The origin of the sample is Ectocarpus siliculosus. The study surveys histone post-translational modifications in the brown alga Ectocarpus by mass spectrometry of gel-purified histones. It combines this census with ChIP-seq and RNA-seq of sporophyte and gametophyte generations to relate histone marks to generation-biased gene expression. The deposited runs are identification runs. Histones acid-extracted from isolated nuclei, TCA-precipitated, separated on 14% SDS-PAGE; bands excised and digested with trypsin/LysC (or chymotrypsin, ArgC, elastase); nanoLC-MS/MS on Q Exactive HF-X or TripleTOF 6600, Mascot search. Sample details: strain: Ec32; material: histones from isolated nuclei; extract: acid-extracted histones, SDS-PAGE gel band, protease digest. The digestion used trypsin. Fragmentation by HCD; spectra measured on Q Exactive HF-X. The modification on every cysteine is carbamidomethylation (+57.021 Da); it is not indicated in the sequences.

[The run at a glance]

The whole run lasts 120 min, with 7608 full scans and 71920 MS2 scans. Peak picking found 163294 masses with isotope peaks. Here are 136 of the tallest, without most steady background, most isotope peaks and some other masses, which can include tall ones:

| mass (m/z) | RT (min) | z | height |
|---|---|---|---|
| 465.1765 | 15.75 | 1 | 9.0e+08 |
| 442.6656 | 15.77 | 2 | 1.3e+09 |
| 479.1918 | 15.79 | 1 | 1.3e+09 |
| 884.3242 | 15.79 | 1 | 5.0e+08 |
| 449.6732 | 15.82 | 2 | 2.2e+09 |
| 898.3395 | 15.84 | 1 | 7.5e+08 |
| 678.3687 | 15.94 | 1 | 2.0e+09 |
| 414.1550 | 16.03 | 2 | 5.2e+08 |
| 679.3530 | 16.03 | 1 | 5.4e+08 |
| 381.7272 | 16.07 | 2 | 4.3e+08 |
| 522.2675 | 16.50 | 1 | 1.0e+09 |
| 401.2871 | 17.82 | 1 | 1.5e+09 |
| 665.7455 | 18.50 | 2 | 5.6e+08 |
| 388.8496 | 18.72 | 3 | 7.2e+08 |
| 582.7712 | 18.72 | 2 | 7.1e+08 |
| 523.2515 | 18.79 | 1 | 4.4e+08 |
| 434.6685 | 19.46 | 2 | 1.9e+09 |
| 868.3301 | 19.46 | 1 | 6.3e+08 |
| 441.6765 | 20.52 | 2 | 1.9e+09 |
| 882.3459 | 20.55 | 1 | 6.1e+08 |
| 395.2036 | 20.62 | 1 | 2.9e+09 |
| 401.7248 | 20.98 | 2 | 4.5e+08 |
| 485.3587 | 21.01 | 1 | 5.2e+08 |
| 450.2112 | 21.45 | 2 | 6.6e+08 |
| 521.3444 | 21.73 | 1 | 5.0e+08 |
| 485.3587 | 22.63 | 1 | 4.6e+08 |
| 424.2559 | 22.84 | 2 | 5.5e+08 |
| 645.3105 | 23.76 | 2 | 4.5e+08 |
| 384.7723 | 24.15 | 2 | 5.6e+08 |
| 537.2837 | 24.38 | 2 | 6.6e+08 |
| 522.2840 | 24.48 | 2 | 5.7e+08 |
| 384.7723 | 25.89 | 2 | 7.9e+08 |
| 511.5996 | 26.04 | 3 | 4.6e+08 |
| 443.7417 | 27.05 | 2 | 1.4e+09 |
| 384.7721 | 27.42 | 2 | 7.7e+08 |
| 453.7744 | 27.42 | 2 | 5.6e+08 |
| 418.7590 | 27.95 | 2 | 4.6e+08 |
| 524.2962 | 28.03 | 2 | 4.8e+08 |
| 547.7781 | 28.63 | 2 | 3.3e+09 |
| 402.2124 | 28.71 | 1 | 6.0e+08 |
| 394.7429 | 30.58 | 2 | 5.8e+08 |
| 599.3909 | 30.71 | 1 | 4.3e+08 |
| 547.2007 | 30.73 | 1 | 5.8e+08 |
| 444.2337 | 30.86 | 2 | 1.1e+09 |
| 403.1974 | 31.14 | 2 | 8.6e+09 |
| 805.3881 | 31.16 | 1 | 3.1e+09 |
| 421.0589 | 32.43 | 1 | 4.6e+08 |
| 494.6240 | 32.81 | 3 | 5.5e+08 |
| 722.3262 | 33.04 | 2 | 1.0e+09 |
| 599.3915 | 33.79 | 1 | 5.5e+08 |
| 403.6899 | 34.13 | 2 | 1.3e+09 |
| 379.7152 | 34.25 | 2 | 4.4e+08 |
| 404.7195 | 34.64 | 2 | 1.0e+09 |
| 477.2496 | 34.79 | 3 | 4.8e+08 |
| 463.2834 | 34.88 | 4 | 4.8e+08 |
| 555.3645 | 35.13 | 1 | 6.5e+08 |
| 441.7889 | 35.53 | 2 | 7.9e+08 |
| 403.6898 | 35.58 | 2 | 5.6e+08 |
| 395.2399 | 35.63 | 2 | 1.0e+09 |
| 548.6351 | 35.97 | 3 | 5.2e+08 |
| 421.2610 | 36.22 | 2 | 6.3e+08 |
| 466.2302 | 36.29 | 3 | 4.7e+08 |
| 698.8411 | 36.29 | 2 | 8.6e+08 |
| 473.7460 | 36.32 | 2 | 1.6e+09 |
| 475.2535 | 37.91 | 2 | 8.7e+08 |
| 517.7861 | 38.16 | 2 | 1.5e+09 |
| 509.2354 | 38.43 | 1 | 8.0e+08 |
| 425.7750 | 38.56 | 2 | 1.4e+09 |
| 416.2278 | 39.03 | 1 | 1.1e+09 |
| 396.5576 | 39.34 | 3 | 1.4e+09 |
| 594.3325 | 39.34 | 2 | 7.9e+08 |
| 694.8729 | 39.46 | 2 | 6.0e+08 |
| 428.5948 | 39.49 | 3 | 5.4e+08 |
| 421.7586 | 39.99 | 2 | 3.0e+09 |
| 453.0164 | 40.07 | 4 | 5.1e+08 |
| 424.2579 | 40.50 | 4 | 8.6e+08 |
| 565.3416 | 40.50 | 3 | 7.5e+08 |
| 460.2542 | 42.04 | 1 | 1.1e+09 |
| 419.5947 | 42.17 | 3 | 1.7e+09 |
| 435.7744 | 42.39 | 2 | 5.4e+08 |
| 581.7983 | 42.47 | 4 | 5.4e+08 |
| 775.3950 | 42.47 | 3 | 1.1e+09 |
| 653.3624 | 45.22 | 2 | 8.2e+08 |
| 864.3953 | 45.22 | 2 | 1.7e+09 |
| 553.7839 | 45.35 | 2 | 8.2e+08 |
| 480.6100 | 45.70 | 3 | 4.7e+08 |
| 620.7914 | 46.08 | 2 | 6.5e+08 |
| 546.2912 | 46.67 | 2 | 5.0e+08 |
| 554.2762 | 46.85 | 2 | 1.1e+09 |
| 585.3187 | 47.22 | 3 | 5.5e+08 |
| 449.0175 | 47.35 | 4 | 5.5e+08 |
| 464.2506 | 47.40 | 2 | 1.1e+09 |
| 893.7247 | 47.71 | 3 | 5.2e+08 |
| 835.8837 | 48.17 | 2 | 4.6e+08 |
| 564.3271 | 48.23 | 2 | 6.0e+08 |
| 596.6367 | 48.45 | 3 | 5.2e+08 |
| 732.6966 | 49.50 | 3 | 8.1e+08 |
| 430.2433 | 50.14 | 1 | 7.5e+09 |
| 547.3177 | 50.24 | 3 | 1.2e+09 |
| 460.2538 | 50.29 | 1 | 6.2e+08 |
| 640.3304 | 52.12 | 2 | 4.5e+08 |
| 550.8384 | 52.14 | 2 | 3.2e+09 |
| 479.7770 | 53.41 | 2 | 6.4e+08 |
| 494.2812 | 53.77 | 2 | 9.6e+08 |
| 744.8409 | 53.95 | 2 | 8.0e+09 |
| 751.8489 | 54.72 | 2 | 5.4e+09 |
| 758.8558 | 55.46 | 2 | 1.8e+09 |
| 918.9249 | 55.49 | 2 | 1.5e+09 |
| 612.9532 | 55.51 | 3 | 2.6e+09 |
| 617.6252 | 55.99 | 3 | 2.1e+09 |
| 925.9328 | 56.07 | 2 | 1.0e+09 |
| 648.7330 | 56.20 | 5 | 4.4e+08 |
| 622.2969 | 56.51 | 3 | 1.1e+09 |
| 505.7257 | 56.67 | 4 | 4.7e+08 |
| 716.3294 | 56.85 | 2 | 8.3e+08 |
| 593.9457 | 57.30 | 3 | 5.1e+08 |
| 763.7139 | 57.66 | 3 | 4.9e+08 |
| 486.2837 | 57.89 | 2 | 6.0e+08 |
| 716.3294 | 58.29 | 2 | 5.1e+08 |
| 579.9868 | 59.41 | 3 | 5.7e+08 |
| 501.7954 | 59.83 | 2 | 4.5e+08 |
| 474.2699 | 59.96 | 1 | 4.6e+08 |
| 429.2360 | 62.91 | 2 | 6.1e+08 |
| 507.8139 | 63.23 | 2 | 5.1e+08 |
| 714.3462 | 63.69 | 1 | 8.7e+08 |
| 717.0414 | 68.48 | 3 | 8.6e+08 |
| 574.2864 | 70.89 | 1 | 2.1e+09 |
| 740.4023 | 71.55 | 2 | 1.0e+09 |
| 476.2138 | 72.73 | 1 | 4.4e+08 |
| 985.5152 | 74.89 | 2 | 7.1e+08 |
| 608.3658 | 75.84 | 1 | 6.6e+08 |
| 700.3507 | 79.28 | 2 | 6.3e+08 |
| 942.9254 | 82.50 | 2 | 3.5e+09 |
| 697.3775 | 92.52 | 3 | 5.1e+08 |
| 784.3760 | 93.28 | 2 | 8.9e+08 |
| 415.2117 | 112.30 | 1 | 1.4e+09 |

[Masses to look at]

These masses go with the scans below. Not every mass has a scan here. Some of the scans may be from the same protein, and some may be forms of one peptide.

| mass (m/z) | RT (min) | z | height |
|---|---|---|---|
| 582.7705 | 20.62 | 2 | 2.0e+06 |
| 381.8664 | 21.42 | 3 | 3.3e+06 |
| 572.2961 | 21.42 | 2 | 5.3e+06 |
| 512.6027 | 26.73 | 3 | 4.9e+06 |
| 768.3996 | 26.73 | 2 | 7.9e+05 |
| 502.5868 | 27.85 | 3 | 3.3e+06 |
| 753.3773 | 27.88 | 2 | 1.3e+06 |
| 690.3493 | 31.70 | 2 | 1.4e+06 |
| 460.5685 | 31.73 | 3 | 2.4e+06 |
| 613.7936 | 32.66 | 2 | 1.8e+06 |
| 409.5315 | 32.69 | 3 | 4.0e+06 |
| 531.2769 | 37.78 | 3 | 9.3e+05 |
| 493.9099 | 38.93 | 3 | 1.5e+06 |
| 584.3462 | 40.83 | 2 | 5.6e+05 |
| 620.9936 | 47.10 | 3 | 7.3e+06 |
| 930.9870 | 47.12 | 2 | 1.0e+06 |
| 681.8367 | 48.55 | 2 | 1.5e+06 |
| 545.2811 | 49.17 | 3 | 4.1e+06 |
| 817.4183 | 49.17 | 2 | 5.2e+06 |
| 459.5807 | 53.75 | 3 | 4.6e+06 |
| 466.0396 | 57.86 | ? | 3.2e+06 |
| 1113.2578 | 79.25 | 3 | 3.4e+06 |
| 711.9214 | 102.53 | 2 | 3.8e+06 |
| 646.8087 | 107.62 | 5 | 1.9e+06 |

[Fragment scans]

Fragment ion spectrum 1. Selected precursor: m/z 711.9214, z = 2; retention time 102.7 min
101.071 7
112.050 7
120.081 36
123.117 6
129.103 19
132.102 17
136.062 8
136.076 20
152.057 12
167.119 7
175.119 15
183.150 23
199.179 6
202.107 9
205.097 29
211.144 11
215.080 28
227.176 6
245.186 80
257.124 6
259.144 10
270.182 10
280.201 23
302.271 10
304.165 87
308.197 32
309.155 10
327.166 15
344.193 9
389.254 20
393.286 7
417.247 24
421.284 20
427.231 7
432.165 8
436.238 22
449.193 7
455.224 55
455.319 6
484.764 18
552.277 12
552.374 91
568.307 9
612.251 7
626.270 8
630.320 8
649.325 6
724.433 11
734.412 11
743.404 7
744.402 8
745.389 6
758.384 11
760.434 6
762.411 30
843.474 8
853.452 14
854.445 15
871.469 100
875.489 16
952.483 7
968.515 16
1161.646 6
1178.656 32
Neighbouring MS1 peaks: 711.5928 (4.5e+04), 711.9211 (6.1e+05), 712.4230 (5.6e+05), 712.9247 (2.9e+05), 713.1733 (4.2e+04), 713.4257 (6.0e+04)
Candidate sequences:
  FGVLPTQQPPIIL - secure
From: Nucleolar protein 10 (Esi_0236_0008, D7FSK9)
Fragment assignments:
b8 871.47
y5 552.37
b3 304.17
y2 245.19
int PTQQ 455.22
immonium F 120.08
int PPI 308.20
b11 1178.66
b2 205.10
b4 417.25
int LP-CO 183.15
a4 389.25
y1 132.10
b9 968.52
b8-NH3 854.45
int PTQ 327.17
b8-H2O 853.45
int PTQQP 552.28
int LP 211.14
int PTQ-H2O 309.16
int GVL 270.18
a8 843.47
b7 743.40
immonium Q 101.07
int QQ 257.12
y2-H2O 227.18
int PTQQPP 649.33
y4 455.32
b11-NH3 1161.65

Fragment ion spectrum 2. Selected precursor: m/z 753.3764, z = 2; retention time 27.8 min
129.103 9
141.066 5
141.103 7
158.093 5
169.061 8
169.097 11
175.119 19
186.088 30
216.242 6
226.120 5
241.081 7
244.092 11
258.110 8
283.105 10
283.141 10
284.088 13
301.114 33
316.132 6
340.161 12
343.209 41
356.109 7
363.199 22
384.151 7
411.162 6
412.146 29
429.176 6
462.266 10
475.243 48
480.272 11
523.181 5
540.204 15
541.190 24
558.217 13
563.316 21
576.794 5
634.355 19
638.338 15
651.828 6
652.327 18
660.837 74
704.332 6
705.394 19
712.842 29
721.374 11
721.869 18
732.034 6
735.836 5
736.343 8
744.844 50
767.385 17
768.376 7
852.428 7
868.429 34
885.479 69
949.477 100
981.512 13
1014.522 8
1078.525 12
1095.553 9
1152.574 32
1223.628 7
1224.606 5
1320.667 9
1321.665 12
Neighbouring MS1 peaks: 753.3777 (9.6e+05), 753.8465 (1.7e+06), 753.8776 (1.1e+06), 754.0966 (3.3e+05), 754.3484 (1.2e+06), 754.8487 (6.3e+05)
Candidate sequences:
  ANPAGNLTESAHPAR - secure
From: Nucleolar protein 10 (Esi_0236_0008, D7FSK9)
Fragment assignments:
y13^2+ 660.84
y3 343.21
b9 868.43
y11 1152.57
b2 186.09
y1 175.12
y13-NH3^2+ 652.33
y7 767.39
y9 981.51
y10-NH3 1078.53
int NPAG 340.16
y13 iso1 1321.67
y4 480.27
b3 283.14
y10 1095.55
y13 1320.67
b2-NH3 169.06
y12 1223.63
y13-H2O^2+ 651.83
a2 158.09
int PAG 226.12
y11^2+ 576.79
Probably co-isolated: QGDQEPM(ox)AATVSTR (2+), giving b3 301.11, y3 363.20, b4 429.18, y4 462.27, b5 558.22, y5 563.32, y6 634.36, y7 705.39, y8 852.43, y9 949.48

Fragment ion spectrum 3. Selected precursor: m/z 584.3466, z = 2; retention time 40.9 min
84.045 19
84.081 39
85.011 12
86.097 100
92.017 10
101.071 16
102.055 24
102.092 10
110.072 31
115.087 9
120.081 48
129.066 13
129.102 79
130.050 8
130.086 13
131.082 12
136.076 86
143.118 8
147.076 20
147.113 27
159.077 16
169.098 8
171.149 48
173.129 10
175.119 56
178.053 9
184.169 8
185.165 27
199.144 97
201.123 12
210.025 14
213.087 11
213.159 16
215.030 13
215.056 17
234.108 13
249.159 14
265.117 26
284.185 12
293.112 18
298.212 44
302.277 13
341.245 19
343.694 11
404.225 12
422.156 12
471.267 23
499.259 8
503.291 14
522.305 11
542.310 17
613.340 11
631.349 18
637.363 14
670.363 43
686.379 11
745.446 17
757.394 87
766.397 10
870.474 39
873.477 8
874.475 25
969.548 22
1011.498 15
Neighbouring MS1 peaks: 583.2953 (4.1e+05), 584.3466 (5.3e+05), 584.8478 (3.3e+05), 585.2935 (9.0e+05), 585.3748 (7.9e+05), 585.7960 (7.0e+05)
Candidate sequences:
  VVVLSGAAPAQR - secure
From: Ubiquitin-like 1-activating enzyme E1A (Esi_0046_0050, D7G1V1)
Fragment assignments:
immonium L/I 86.10
b2 199.14
y8 757.39
y1 175.12
a2 171.15
b3 298.21
y7 670.36
y9 870.47
y4 471.27
y10 969.55
immonium Q-NH3 84.05
immonium Q 101.07
y6 613.34

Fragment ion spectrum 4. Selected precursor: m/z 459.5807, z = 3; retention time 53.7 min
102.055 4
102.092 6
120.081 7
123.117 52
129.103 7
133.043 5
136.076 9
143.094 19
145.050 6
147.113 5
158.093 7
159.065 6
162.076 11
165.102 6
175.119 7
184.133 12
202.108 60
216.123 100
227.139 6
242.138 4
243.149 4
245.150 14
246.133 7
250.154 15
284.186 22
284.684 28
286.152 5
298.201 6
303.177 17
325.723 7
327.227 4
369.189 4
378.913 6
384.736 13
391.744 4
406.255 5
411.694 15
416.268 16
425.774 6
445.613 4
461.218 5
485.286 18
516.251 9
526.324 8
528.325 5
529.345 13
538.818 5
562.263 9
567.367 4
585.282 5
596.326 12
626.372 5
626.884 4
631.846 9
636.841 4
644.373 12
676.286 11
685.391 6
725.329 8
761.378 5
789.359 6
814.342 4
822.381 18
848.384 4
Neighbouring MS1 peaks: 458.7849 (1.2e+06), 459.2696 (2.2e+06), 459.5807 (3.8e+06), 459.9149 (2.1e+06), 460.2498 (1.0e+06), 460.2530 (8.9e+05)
Candidate sequences: no peptide assigned

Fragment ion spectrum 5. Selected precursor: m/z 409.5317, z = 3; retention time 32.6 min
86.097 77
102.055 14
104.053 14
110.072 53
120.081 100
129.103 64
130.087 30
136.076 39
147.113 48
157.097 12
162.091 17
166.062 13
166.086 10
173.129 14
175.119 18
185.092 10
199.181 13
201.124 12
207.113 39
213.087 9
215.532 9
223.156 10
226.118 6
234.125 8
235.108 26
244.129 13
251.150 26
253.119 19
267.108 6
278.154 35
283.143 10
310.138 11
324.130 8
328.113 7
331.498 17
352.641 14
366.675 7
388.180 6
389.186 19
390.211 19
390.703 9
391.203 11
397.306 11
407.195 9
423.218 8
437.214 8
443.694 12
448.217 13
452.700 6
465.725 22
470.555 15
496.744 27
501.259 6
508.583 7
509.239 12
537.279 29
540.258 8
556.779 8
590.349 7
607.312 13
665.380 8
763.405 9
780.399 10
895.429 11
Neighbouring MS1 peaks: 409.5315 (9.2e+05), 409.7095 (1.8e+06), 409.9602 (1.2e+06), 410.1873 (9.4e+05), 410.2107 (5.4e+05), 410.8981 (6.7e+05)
Candidate sequences:
  FSPDDKFSGAR - secure
From: Nucleolar protein 10 (Esi_0236_0008, D7FSK9)
Fragment assignments:
immonium F 120.08
a2 207.11
y5 537.28
y9^2+ 496.74
b2 235.11
y4 390.21
y1 175.12
y9^3+ 331.50
y8^2+ 448.22
y8 895.43
y7 780.40
y7^2+ 390.70
y10^2+ 540.26
y6 665.38
int PDD 328.11

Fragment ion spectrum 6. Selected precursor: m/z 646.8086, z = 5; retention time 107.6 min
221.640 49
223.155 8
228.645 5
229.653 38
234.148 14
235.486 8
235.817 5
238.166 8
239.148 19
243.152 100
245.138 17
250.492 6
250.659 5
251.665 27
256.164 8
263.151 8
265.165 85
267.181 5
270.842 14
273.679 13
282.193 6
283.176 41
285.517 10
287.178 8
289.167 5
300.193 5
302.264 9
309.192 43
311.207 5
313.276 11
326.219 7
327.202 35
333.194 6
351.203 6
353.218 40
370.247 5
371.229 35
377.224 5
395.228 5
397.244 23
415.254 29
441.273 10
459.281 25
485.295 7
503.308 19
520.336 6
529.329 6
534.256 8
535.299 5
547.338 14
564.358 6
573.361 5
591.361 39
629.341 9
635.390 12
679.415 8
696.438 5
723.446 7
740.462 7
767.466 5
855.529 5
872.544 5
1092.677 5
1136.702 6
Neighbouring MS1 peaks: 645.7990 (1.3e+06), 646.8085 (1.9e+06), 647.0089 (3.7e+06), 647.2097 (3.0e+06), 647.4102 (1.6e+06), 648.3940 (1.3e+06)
Candidate sequences: not identified

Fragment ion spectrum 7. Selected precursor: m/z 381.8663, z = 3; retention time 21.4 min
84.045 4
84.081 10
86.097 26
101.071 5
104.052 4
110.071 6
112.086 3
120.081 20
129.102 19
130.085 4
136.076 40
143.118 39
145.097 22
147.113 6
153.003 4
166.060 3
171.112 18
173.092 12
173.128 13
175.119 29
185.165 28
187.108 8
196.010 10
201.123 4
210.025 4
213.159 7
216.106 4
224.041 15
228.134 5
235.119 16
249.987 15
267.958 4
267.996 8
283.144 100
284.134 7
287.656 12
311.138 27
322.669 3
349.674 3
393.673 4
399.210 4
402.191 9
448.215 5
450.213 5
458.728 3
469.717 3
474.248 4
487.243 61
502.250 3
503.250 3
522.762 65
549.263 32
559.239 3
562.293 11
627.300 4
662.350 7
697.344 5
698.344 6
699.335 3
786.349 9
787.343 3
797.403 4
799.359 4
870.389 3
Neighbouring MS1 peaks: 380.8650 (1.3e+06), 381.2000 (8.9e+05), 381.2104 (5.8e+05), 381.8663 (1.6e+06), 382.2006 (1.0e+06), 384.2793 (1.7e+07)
Candidate sequences:
  VAGLGGDRQDR - secure
From: Sorting nexin 1 (SNX1, D8LM83)
Fragment assignments:
y10^2+ 522.76
y9^2+ 487.24
a2 143.12
y1 175.12
immonium L/I 86.10
b2 171.11
y4^2+ 287.66
y7^2+ 402.19
y7-NH3 786.35
immonium Q 101.07
b3 228.13
immonium Q-NH3 84.05
y7-NH3^2+ 393.67
immonium R-NH3 112.09
y8^2+ 458.73

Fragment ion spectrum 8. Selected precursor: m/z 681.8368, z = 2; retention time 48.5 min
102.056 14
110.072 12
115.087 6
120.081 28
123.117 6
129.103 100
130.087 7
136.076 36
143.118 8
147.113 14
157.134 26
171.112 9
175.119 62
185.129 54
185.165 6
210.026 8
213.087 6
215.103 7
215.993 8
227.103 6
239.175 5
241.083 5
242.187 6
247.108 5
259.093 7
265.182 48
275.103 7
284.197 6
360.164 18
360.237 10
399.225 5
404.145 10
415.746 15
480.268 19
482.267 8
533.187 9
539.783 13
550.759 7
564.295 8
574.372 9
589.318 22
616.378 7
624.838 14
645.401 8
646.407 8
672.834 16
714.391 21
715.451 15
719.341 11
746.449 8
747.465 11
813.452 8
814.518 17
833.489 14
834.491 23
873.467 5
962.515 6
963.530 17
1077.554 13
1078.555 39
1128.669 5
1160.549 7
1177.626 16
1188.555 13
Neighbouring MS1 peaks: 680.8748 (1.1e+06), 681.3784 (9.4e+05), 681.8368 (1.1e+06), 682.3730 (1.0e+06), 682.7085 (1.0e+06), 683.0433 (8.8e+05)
Candidate sequences:
  (pyro)-QYEEVSDRVVR - probable
From: Sorting nexin 1 (SNX1, D8LM83)
Fragment assignments:
y1 175.12
immonium Y 136.08
y6-NH3 714.39
y8^2+ 480.27
prec-H2O^2+ 672.83
y7^2+ 415.75
immonium E 102.06
b10 1188.56
b3 404.15
b4 533.19
y7-NH3 813.45
b2 275.10
a2 247.11

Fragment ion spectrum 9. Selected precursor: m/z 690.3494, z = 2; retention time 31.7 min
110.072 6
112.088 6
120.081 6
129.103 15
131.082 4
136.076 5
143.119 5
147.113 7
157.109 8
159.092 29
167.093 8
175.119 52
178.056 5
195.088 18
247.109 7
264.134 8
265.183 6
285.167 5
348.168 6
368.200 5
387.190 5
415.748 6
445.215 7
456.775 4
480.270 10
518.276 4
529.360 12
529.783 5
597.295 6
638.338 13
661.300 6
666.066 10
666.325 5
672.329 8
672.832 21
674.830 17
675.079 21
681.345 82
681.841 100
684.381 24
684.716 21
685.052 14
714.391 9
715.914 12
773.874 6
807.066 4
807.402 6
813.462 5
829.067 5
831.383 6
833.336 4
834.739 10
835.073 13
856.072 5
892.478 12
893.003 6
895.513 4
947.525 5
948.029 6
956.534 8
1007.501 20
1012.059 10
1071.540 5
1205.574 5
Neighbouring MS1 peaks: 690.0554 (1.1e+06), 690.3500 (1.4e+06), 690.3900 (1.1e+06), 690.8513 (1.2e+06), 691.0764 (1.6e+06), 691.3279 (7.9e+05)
Relative to scan 8, this peptide measures about 17.03 Da heavier. The peaks in common include that scan's y1, y7^2+ and y8^2+. Shifted by that mass: scan 8's b10 to 1205.57.
Candidate sequences:
  QYEEVSDRVVR - probable
From: Sorting nexin 1 (SNX1, D8LM83)
Fragment assignments:
prec-NH3^2+ 681.84
prec-H2O^2+ 681.35
y1 175.12
y4 529.36
y8^2+ 480.27
y6-NH3 714.39
a2 264.13
y1-H2O 157.11
immonium R-NH3 112.09
y7^2+ 415.75
y9-NH3 1071.54
b10 1205.57
y7-NH3 813.46
immonium Y 136.08
b7-H2O 833.34

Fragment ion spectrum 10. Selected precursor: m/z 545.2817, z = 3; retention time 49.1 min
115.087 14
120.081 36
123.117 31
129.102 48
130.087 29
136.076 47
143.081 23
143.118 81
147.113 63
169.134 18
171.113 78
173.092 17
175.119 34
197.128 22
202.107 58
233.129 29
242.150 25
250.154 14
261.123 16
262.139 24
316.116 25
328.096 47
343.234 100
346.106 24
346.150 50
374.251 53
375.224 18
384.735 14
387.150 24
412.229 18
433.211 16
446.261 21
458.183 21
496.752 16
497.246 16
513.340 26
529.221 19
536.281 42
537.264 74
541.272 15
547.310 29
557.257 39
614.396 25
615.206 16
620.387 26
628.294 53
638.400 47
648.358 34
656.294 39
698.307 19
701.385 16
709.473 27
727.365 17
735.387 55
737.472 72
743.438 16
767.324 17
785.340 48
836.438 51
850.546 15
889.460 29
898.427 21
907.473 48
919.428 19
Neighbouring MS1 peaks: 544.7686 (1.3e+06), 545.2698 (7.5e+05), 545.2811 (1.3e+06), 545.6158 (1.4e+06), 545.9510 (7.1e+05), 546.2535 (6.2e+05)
Candidate sequences:
  VAAAEDAVATSTTALDK - secure
From: Sorting nexin 1 (SNX1, D8LM83)
Fragment assignments:
a2 143.12
b2 171.11
y1 147.11
y7 735.39
b7 628.29
y8 836.44
y1-H2O 129.10
y9 907.47
b6 557.26
y6 648.36
y5 547.31
y9-H2O 889.46
y1-NH3 130.09
b3 242.15
int AED 316.12
y2 262.14
int AAED 387.15
y4 446.26
y3 375.22
b8 727.37
Probably co-isolated: ALRPLSVLEDEAGHK (3+), giving y4 412.23, y5 541.27, b6 638.40, b7 737.47, y7 785.34, b8 850.55, y8 898.43

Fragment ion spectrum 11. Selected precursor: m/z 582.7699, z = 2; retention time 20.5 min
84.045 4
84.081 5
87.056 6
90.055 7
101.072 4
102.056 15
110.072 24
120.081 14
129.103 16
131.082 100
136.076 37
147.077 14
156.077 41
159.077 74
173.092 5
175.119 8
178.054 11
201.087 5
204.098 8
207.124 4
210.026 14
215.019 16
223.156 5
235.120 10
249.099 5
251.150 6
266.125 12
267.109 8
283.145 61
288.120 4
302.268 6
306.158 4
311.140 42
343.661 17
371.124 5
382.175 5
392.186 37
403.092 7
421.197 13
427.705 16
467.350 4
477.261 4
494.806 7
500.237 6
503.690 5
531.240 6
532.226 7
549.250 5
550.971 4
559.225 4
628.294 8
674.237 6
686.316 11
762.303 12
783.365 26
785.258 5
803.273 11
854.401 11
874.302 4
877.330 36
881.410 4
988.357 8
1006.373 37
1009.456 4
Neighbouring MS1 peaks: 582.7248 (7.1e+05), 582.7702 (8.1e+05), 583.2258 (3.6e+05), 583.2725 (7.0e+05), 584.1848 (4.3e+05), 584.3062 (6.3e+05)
Candidate sequences: unidentified

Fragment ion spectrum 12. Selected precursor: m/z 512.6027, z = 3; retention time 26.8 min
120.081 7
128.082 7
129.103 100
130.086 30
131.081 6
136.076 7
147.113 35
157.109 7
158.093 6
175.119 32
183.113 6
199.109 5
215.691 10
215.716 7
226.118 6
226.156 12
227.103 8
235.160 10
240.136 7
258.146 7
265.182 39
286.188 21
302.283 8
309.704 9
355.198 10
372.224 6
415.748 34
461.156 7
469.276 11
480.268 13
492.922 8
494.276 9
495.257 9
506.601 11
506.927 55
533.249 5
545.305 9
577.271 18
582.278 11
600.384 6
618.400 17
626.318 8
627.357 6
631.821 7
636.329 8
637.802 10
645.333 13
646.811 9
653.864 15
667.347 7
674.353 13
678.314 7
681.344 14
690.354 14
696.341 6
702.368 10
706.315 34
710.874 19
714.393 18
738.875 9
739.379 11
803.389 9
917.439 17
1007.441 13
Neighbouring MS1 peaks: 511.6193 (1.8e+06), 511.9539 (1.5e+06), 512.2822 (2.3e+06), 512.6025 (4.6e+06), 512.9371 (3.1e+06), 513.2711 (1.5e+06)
Relative to scan 9, this peptide measures about 156.10 Da heavier. The peaks in common include scan 9's y1, y7^2+ and y8^2+.
Candidate sequences:
  RQYEEVSDRVVR - secure
From: Sorting nexin 1 (SNX1, D8LM83)
Fragment assignments:
prec-NH3^3+ 506.93
y4^2+ 265.18
y7^2+ 415.75
b5 706.32
y1 175.12
b4 577.27
y6-NH3 714.39
y11^2+ 690.35
b11^2+ 681.34
y8^2+ 480.27
b8 1007.44
prec-H2O^3+ 506.60
b9^2+ 582.28
y10^2+ 626.32
y1-H2O 157.11
immonium Y 136.08
y5-NH3 627.36
y1-NH3 158.09

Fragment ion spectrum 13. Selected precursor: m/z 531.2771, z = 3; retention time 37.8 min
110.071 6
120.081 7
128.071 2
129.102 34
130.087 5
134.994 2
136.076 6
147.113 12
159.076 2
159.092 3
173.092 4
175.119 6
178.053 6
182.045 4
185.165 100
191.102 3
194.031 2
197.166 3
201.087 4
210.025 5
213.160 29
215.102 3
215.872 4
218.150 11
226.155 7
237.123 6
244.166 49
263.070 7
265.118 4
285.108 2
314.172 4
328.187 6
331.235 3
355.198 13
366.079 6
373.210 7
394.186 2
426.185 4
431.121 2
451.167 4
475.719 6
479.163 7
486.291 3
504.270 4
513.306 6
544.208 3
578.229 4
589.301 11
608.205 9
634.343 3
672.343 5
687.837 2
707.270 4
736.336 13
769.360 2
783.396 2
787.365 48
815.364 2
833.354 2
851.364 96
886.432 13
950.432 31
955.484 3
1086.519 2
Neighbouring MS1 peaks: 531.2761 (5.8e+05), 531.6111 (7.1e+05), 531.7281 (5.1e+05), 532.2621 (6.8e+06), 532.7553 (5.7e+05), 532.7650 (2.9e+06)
Candidate sequences:
  KITYMTAAHDLEAK - probable
From: Sorting nexin 1 (SNX1, D8LM83)
Fragment assignments:
y1-H2O 129.10
y1 147.11
y2 218.15
immonium H 110.07
immonium Y 136.08
y1-NH3 130.09
y9 955.48
b12^2+ 687.84
y7 783.40
y10 1086.52

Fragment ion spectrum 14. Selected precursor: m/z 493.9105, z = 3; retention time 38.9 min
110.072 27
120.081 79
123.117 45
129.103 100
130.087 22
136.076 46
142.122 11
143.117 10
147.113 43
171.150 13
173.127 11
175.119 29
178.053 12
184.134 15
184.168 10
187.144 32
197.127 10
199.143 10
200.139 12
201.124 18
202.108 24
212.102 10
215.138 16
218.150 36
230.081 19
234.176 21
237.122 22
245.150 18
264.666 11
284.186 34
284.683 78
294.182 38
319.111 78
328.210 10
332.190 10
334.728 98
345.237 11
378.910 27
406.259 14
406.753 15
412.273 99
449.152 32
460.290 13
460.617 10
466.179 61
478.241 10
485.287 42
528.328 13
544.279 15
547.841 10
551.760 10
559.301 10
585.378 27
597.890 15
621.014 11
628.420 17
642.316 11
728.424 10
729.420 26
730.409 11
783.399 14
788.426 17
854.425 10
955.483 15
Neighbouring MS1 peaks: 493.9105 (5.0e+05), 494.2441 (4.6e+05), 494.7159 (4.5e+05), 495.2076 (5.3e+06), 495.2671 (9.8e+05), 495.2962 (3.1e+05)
Against scan 13, this peptide measures about 112.10 Da lighter. Shared peaks include that scan's y1, y2, y7 and y9.
Candidate sequences:
  ITYM(ox)TAAHDLEAK - secure
From: Sorting nexin 1 (SNX1, D8LM83)
Fragment assignments:
y1-H2O 129.10
immonium Y 136.08
y1 147.11
y2 218.15
a2 187.14
immonium H 110.07
y1-NH3 130.09
y2-NH3 201.12
b2 215.14
y9 955.48
y7 783.40
y2-H2O 200.14
y10^2+ 551.76
b2-H2O 197.13
y9^2+ 478.24
y8 854.43

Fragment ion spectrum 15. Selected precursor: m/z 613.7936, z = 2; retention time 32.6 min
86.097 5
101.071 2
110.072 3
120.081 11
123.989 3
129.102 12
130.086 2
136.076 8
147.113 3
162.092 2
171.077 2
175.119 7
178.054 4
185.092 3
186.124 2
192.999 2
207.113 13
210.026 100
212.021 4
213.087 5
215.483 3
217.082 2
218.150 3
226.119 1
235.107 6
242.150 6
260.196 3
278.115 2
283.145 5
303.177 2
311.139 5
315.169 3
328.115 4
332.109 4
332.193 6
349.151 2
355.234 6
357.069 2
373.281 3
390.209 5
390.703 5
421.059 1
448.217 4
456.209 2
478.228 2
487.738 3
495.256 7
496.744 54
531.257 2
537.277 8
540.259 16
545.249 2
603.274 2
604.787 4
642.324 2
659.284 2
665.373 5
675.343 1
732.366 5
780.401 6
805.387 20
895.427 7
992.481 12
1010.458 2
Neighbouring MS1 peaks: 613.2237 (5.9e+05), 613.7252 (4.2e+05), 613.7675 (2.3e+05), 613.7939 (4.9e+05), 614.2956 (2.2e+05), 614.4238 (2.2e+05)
Same neutral mass as scan 5, in a different charge state and at about the same time. The peaks in common include scan 5's y5, y6, y7, y7^2+, y8, y8^2+, y9^2+ and y10^2+.
Candidate sequences:
  FSPDDKFSGAR - secure
From: Nucleolar protein 10 (Esi_0236_0008, D7FSK9)
Fragment assignments:
y9^2+ 496.74
y10^2+ 540.26
a2 207.11
y9 992.48
immonium F 120.08
y5 537.28
y8 895.43
y1 175.12
b2 235.11
y7 780.40
y4 390.21
y7^2+ 390.70
y6 665.37
int PDD 328.12
prec-H2O^2+ 604.79
y8^2+ 448.22
y9-H2O^2+ 487.74
int PDDK 456.21
y10-H2O^2+ 531.26
int DKFS 478.23
y3 303.18
int PDDKF 603.27

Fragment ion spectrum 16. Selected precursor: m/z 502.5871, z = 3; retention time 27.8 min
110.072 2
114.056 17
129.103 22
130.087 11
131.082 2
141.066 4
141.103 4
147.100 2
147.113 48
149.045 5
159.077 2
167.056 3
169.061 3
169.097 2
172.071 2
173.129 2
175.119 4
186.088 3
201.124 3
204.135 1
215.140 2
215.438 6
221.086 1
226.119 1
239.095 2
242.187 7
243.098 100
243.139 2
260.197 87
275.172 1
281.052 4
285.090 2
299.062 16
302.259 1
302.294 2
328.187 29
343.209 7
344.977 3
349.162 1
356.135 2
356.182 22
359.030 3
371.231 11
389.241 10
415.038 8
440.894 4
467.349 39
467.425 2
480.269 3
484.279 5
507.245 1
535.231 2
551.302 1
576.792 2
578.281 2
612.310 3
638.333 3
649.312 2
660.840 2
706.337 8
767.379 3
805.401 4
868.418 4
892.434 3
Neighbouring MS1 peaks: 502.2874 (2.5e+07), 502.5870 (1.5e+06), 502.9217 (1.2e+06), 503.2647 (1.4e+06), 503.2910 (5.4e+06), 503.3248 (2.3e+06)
The same neutral mass as scan 2, at another charge and at about the same time. Recurring here: scan 2's b2, b9, y1, y3, y4, y7, y11^2+ and y13^2+.
Candidate sequences:
  ANPAGNLTESAHPAR - probable
From: Nucleolar protein 10 (Esi_0236_0008, D7FSK9)
Fragment assignments:
y3 343.21
b9 868.42
y1 175.12
y13^3+ 440.89
b2 186.09
y7 767.38
b2-NH3 169.06
y12^2+ 612.31
y4 480.27
b7 638.33
immonium H 110.07
y11^2+ 576.79
y13^2+ 660.84
y5 551.30

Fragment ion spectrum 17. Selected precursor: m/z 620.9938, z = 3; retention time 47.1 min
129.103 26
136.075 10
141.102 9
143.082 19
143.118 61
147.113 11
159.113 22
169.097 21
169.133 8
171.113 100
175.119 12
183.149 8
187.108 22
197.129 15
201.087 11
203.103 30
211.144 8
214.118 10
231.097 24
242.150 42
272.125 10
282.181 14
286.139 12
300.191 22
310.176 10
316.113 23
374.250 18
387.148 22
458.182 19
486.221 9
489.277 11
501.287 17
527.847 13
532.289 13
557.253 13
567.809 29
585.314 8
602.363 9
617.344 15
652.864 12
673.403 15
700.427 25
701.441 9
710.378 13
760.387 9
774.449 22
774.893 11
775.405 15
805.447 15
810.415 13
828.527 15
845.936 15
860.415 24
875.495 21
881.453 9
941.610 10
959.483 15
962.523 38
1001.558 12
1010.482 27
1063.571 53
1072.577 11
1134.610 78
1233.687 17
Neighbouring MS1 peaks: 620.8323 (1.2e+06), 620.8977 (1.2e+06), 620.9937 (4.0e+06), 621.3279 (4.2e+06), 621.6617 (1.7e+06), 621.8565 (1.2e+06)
Against scan 10, this peptide measures about 227.14 Da heavier. Recurring here: scan 10's b2, b3 and b6. Shifted by that mass: that scan's y1 to 374.25 (y3 here), y2 to 489.28 (y4 here), y3 to 602.36 (y5 here), y4 to 673.40 (y6 here), y5 to 774.45 (y7 here).
Candidate sequences:
  VAAAEDAVATSTTALDKAR - secure
From: Sorting nexin 1 (SNX1, D8LM83)
Fragment assignments:
b2 171.11
y11 1134.61
a2 143.12
y10 1063.57
b3 242.15
y9 962.52
int TT 203.10
y11^2+ 567.81
int AED 316.11
y7 774.45
int AAED 387.15
y8 875.50
int AA 143.08
y3 374.25
y12 1233.69
y12^2+ 617.34
y17^2+ 845.94
y6 673.40
y14^2+ 710.38
y10^2+ 532.29
b6 557.25
y16^2+ 810.42
y13^2+ 652.86
int DAV 286.14
y1 175.12
y15^2+ 774.89
int AE 201.09
y4 489.28
int AAA 214.12
int AAE 272.13
y18^2+ 881.45
y5 602.36

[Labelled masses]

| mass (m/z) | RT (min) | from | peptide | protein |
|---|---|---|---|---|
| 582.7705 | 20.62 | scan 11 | unknown | - |
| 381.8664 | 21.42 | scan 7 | VAGLGGDRQDR | SNX1 |
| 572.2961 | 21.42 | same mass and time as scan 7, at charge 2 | VAGLGGDRQDR | SNX1 |
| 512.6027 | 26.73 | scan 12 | RQYEEVSDRVVR | SNX1 |
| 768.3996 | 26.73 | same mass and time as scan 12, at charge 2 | RQYEEVSDRVVR | SNX1 |
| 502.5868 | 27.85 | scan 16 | ANPAGNLTESAHPAR | Nucleolar protein 10 (D7FSK9) |
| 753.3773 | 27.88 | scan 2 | ANPAGNLTESAHPAR | Nucleolar protein 10 (D7FSK9) |
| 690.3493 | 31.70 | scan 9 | QYEEVSDRVVR | SNX1 |
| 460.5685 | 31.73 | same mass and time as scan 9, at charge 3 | QYEEVSDRVVR | SNX1 |
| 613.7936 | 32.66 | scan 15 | FSPDDKFSGAR | Nucleolar protein 10 (D7FSK9) |
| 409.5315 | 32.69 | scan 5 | FSPDDKFSGAR | Nucleolar protein 10 (D7FSK9) |
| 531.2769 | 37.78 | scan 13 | KITYMTAAHDLEAK | SNX1 |
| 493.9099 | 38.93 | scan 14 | ITYM(ox)TAAHDLEAK | SNX1 |
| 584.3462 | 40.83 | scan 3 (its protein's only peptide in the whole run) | VVVLSGAAPAQR | Ubiquitin-like 1-activating enzyme E1A (D7G1V1) (rests on one peptide) |
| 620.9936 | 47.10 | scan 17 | VAAAEDAVATSTTALDKAR | SNX1 |
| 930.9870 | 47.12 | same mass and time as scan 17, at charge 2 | VAAAEDAVATSTTALDKAR | SNX1 |
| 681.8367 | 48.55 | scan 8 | (pyro)-QYEEVSDRVVR | SNX1 |
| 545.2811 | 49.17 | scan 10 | VAAAEDAVATSTTALDK | SNX1 |
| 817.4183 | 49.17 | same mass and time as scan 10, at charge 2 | VAAAEDAVATSTTALDK | SNX1 |
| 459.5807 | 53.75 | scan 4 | unknown | - |
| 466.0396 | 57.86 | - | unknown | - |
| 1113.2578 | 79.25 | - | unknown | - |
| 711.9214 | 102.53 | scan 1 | FGVLPTQQPPIIL | Nucleolar protein 10 (D7FSK9) |
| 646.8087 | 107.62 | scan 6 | unknown | - |

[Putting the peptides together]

- Scans 1, 2, 5, 15 and 16: 3 peptides of Nucleolar protein 10 (Esi_0236_0008, D7FSK9). These scans cover residues 19-44 and 51-63 of its 63 residues.
- Scans 7, 8, 9, 10, 12, 13, 14 and 17: 7 peptides of Sorting nexin 1 (SNX1, D8LM83). These scans cover residues 306-319 and 326-367 of its 434 residues.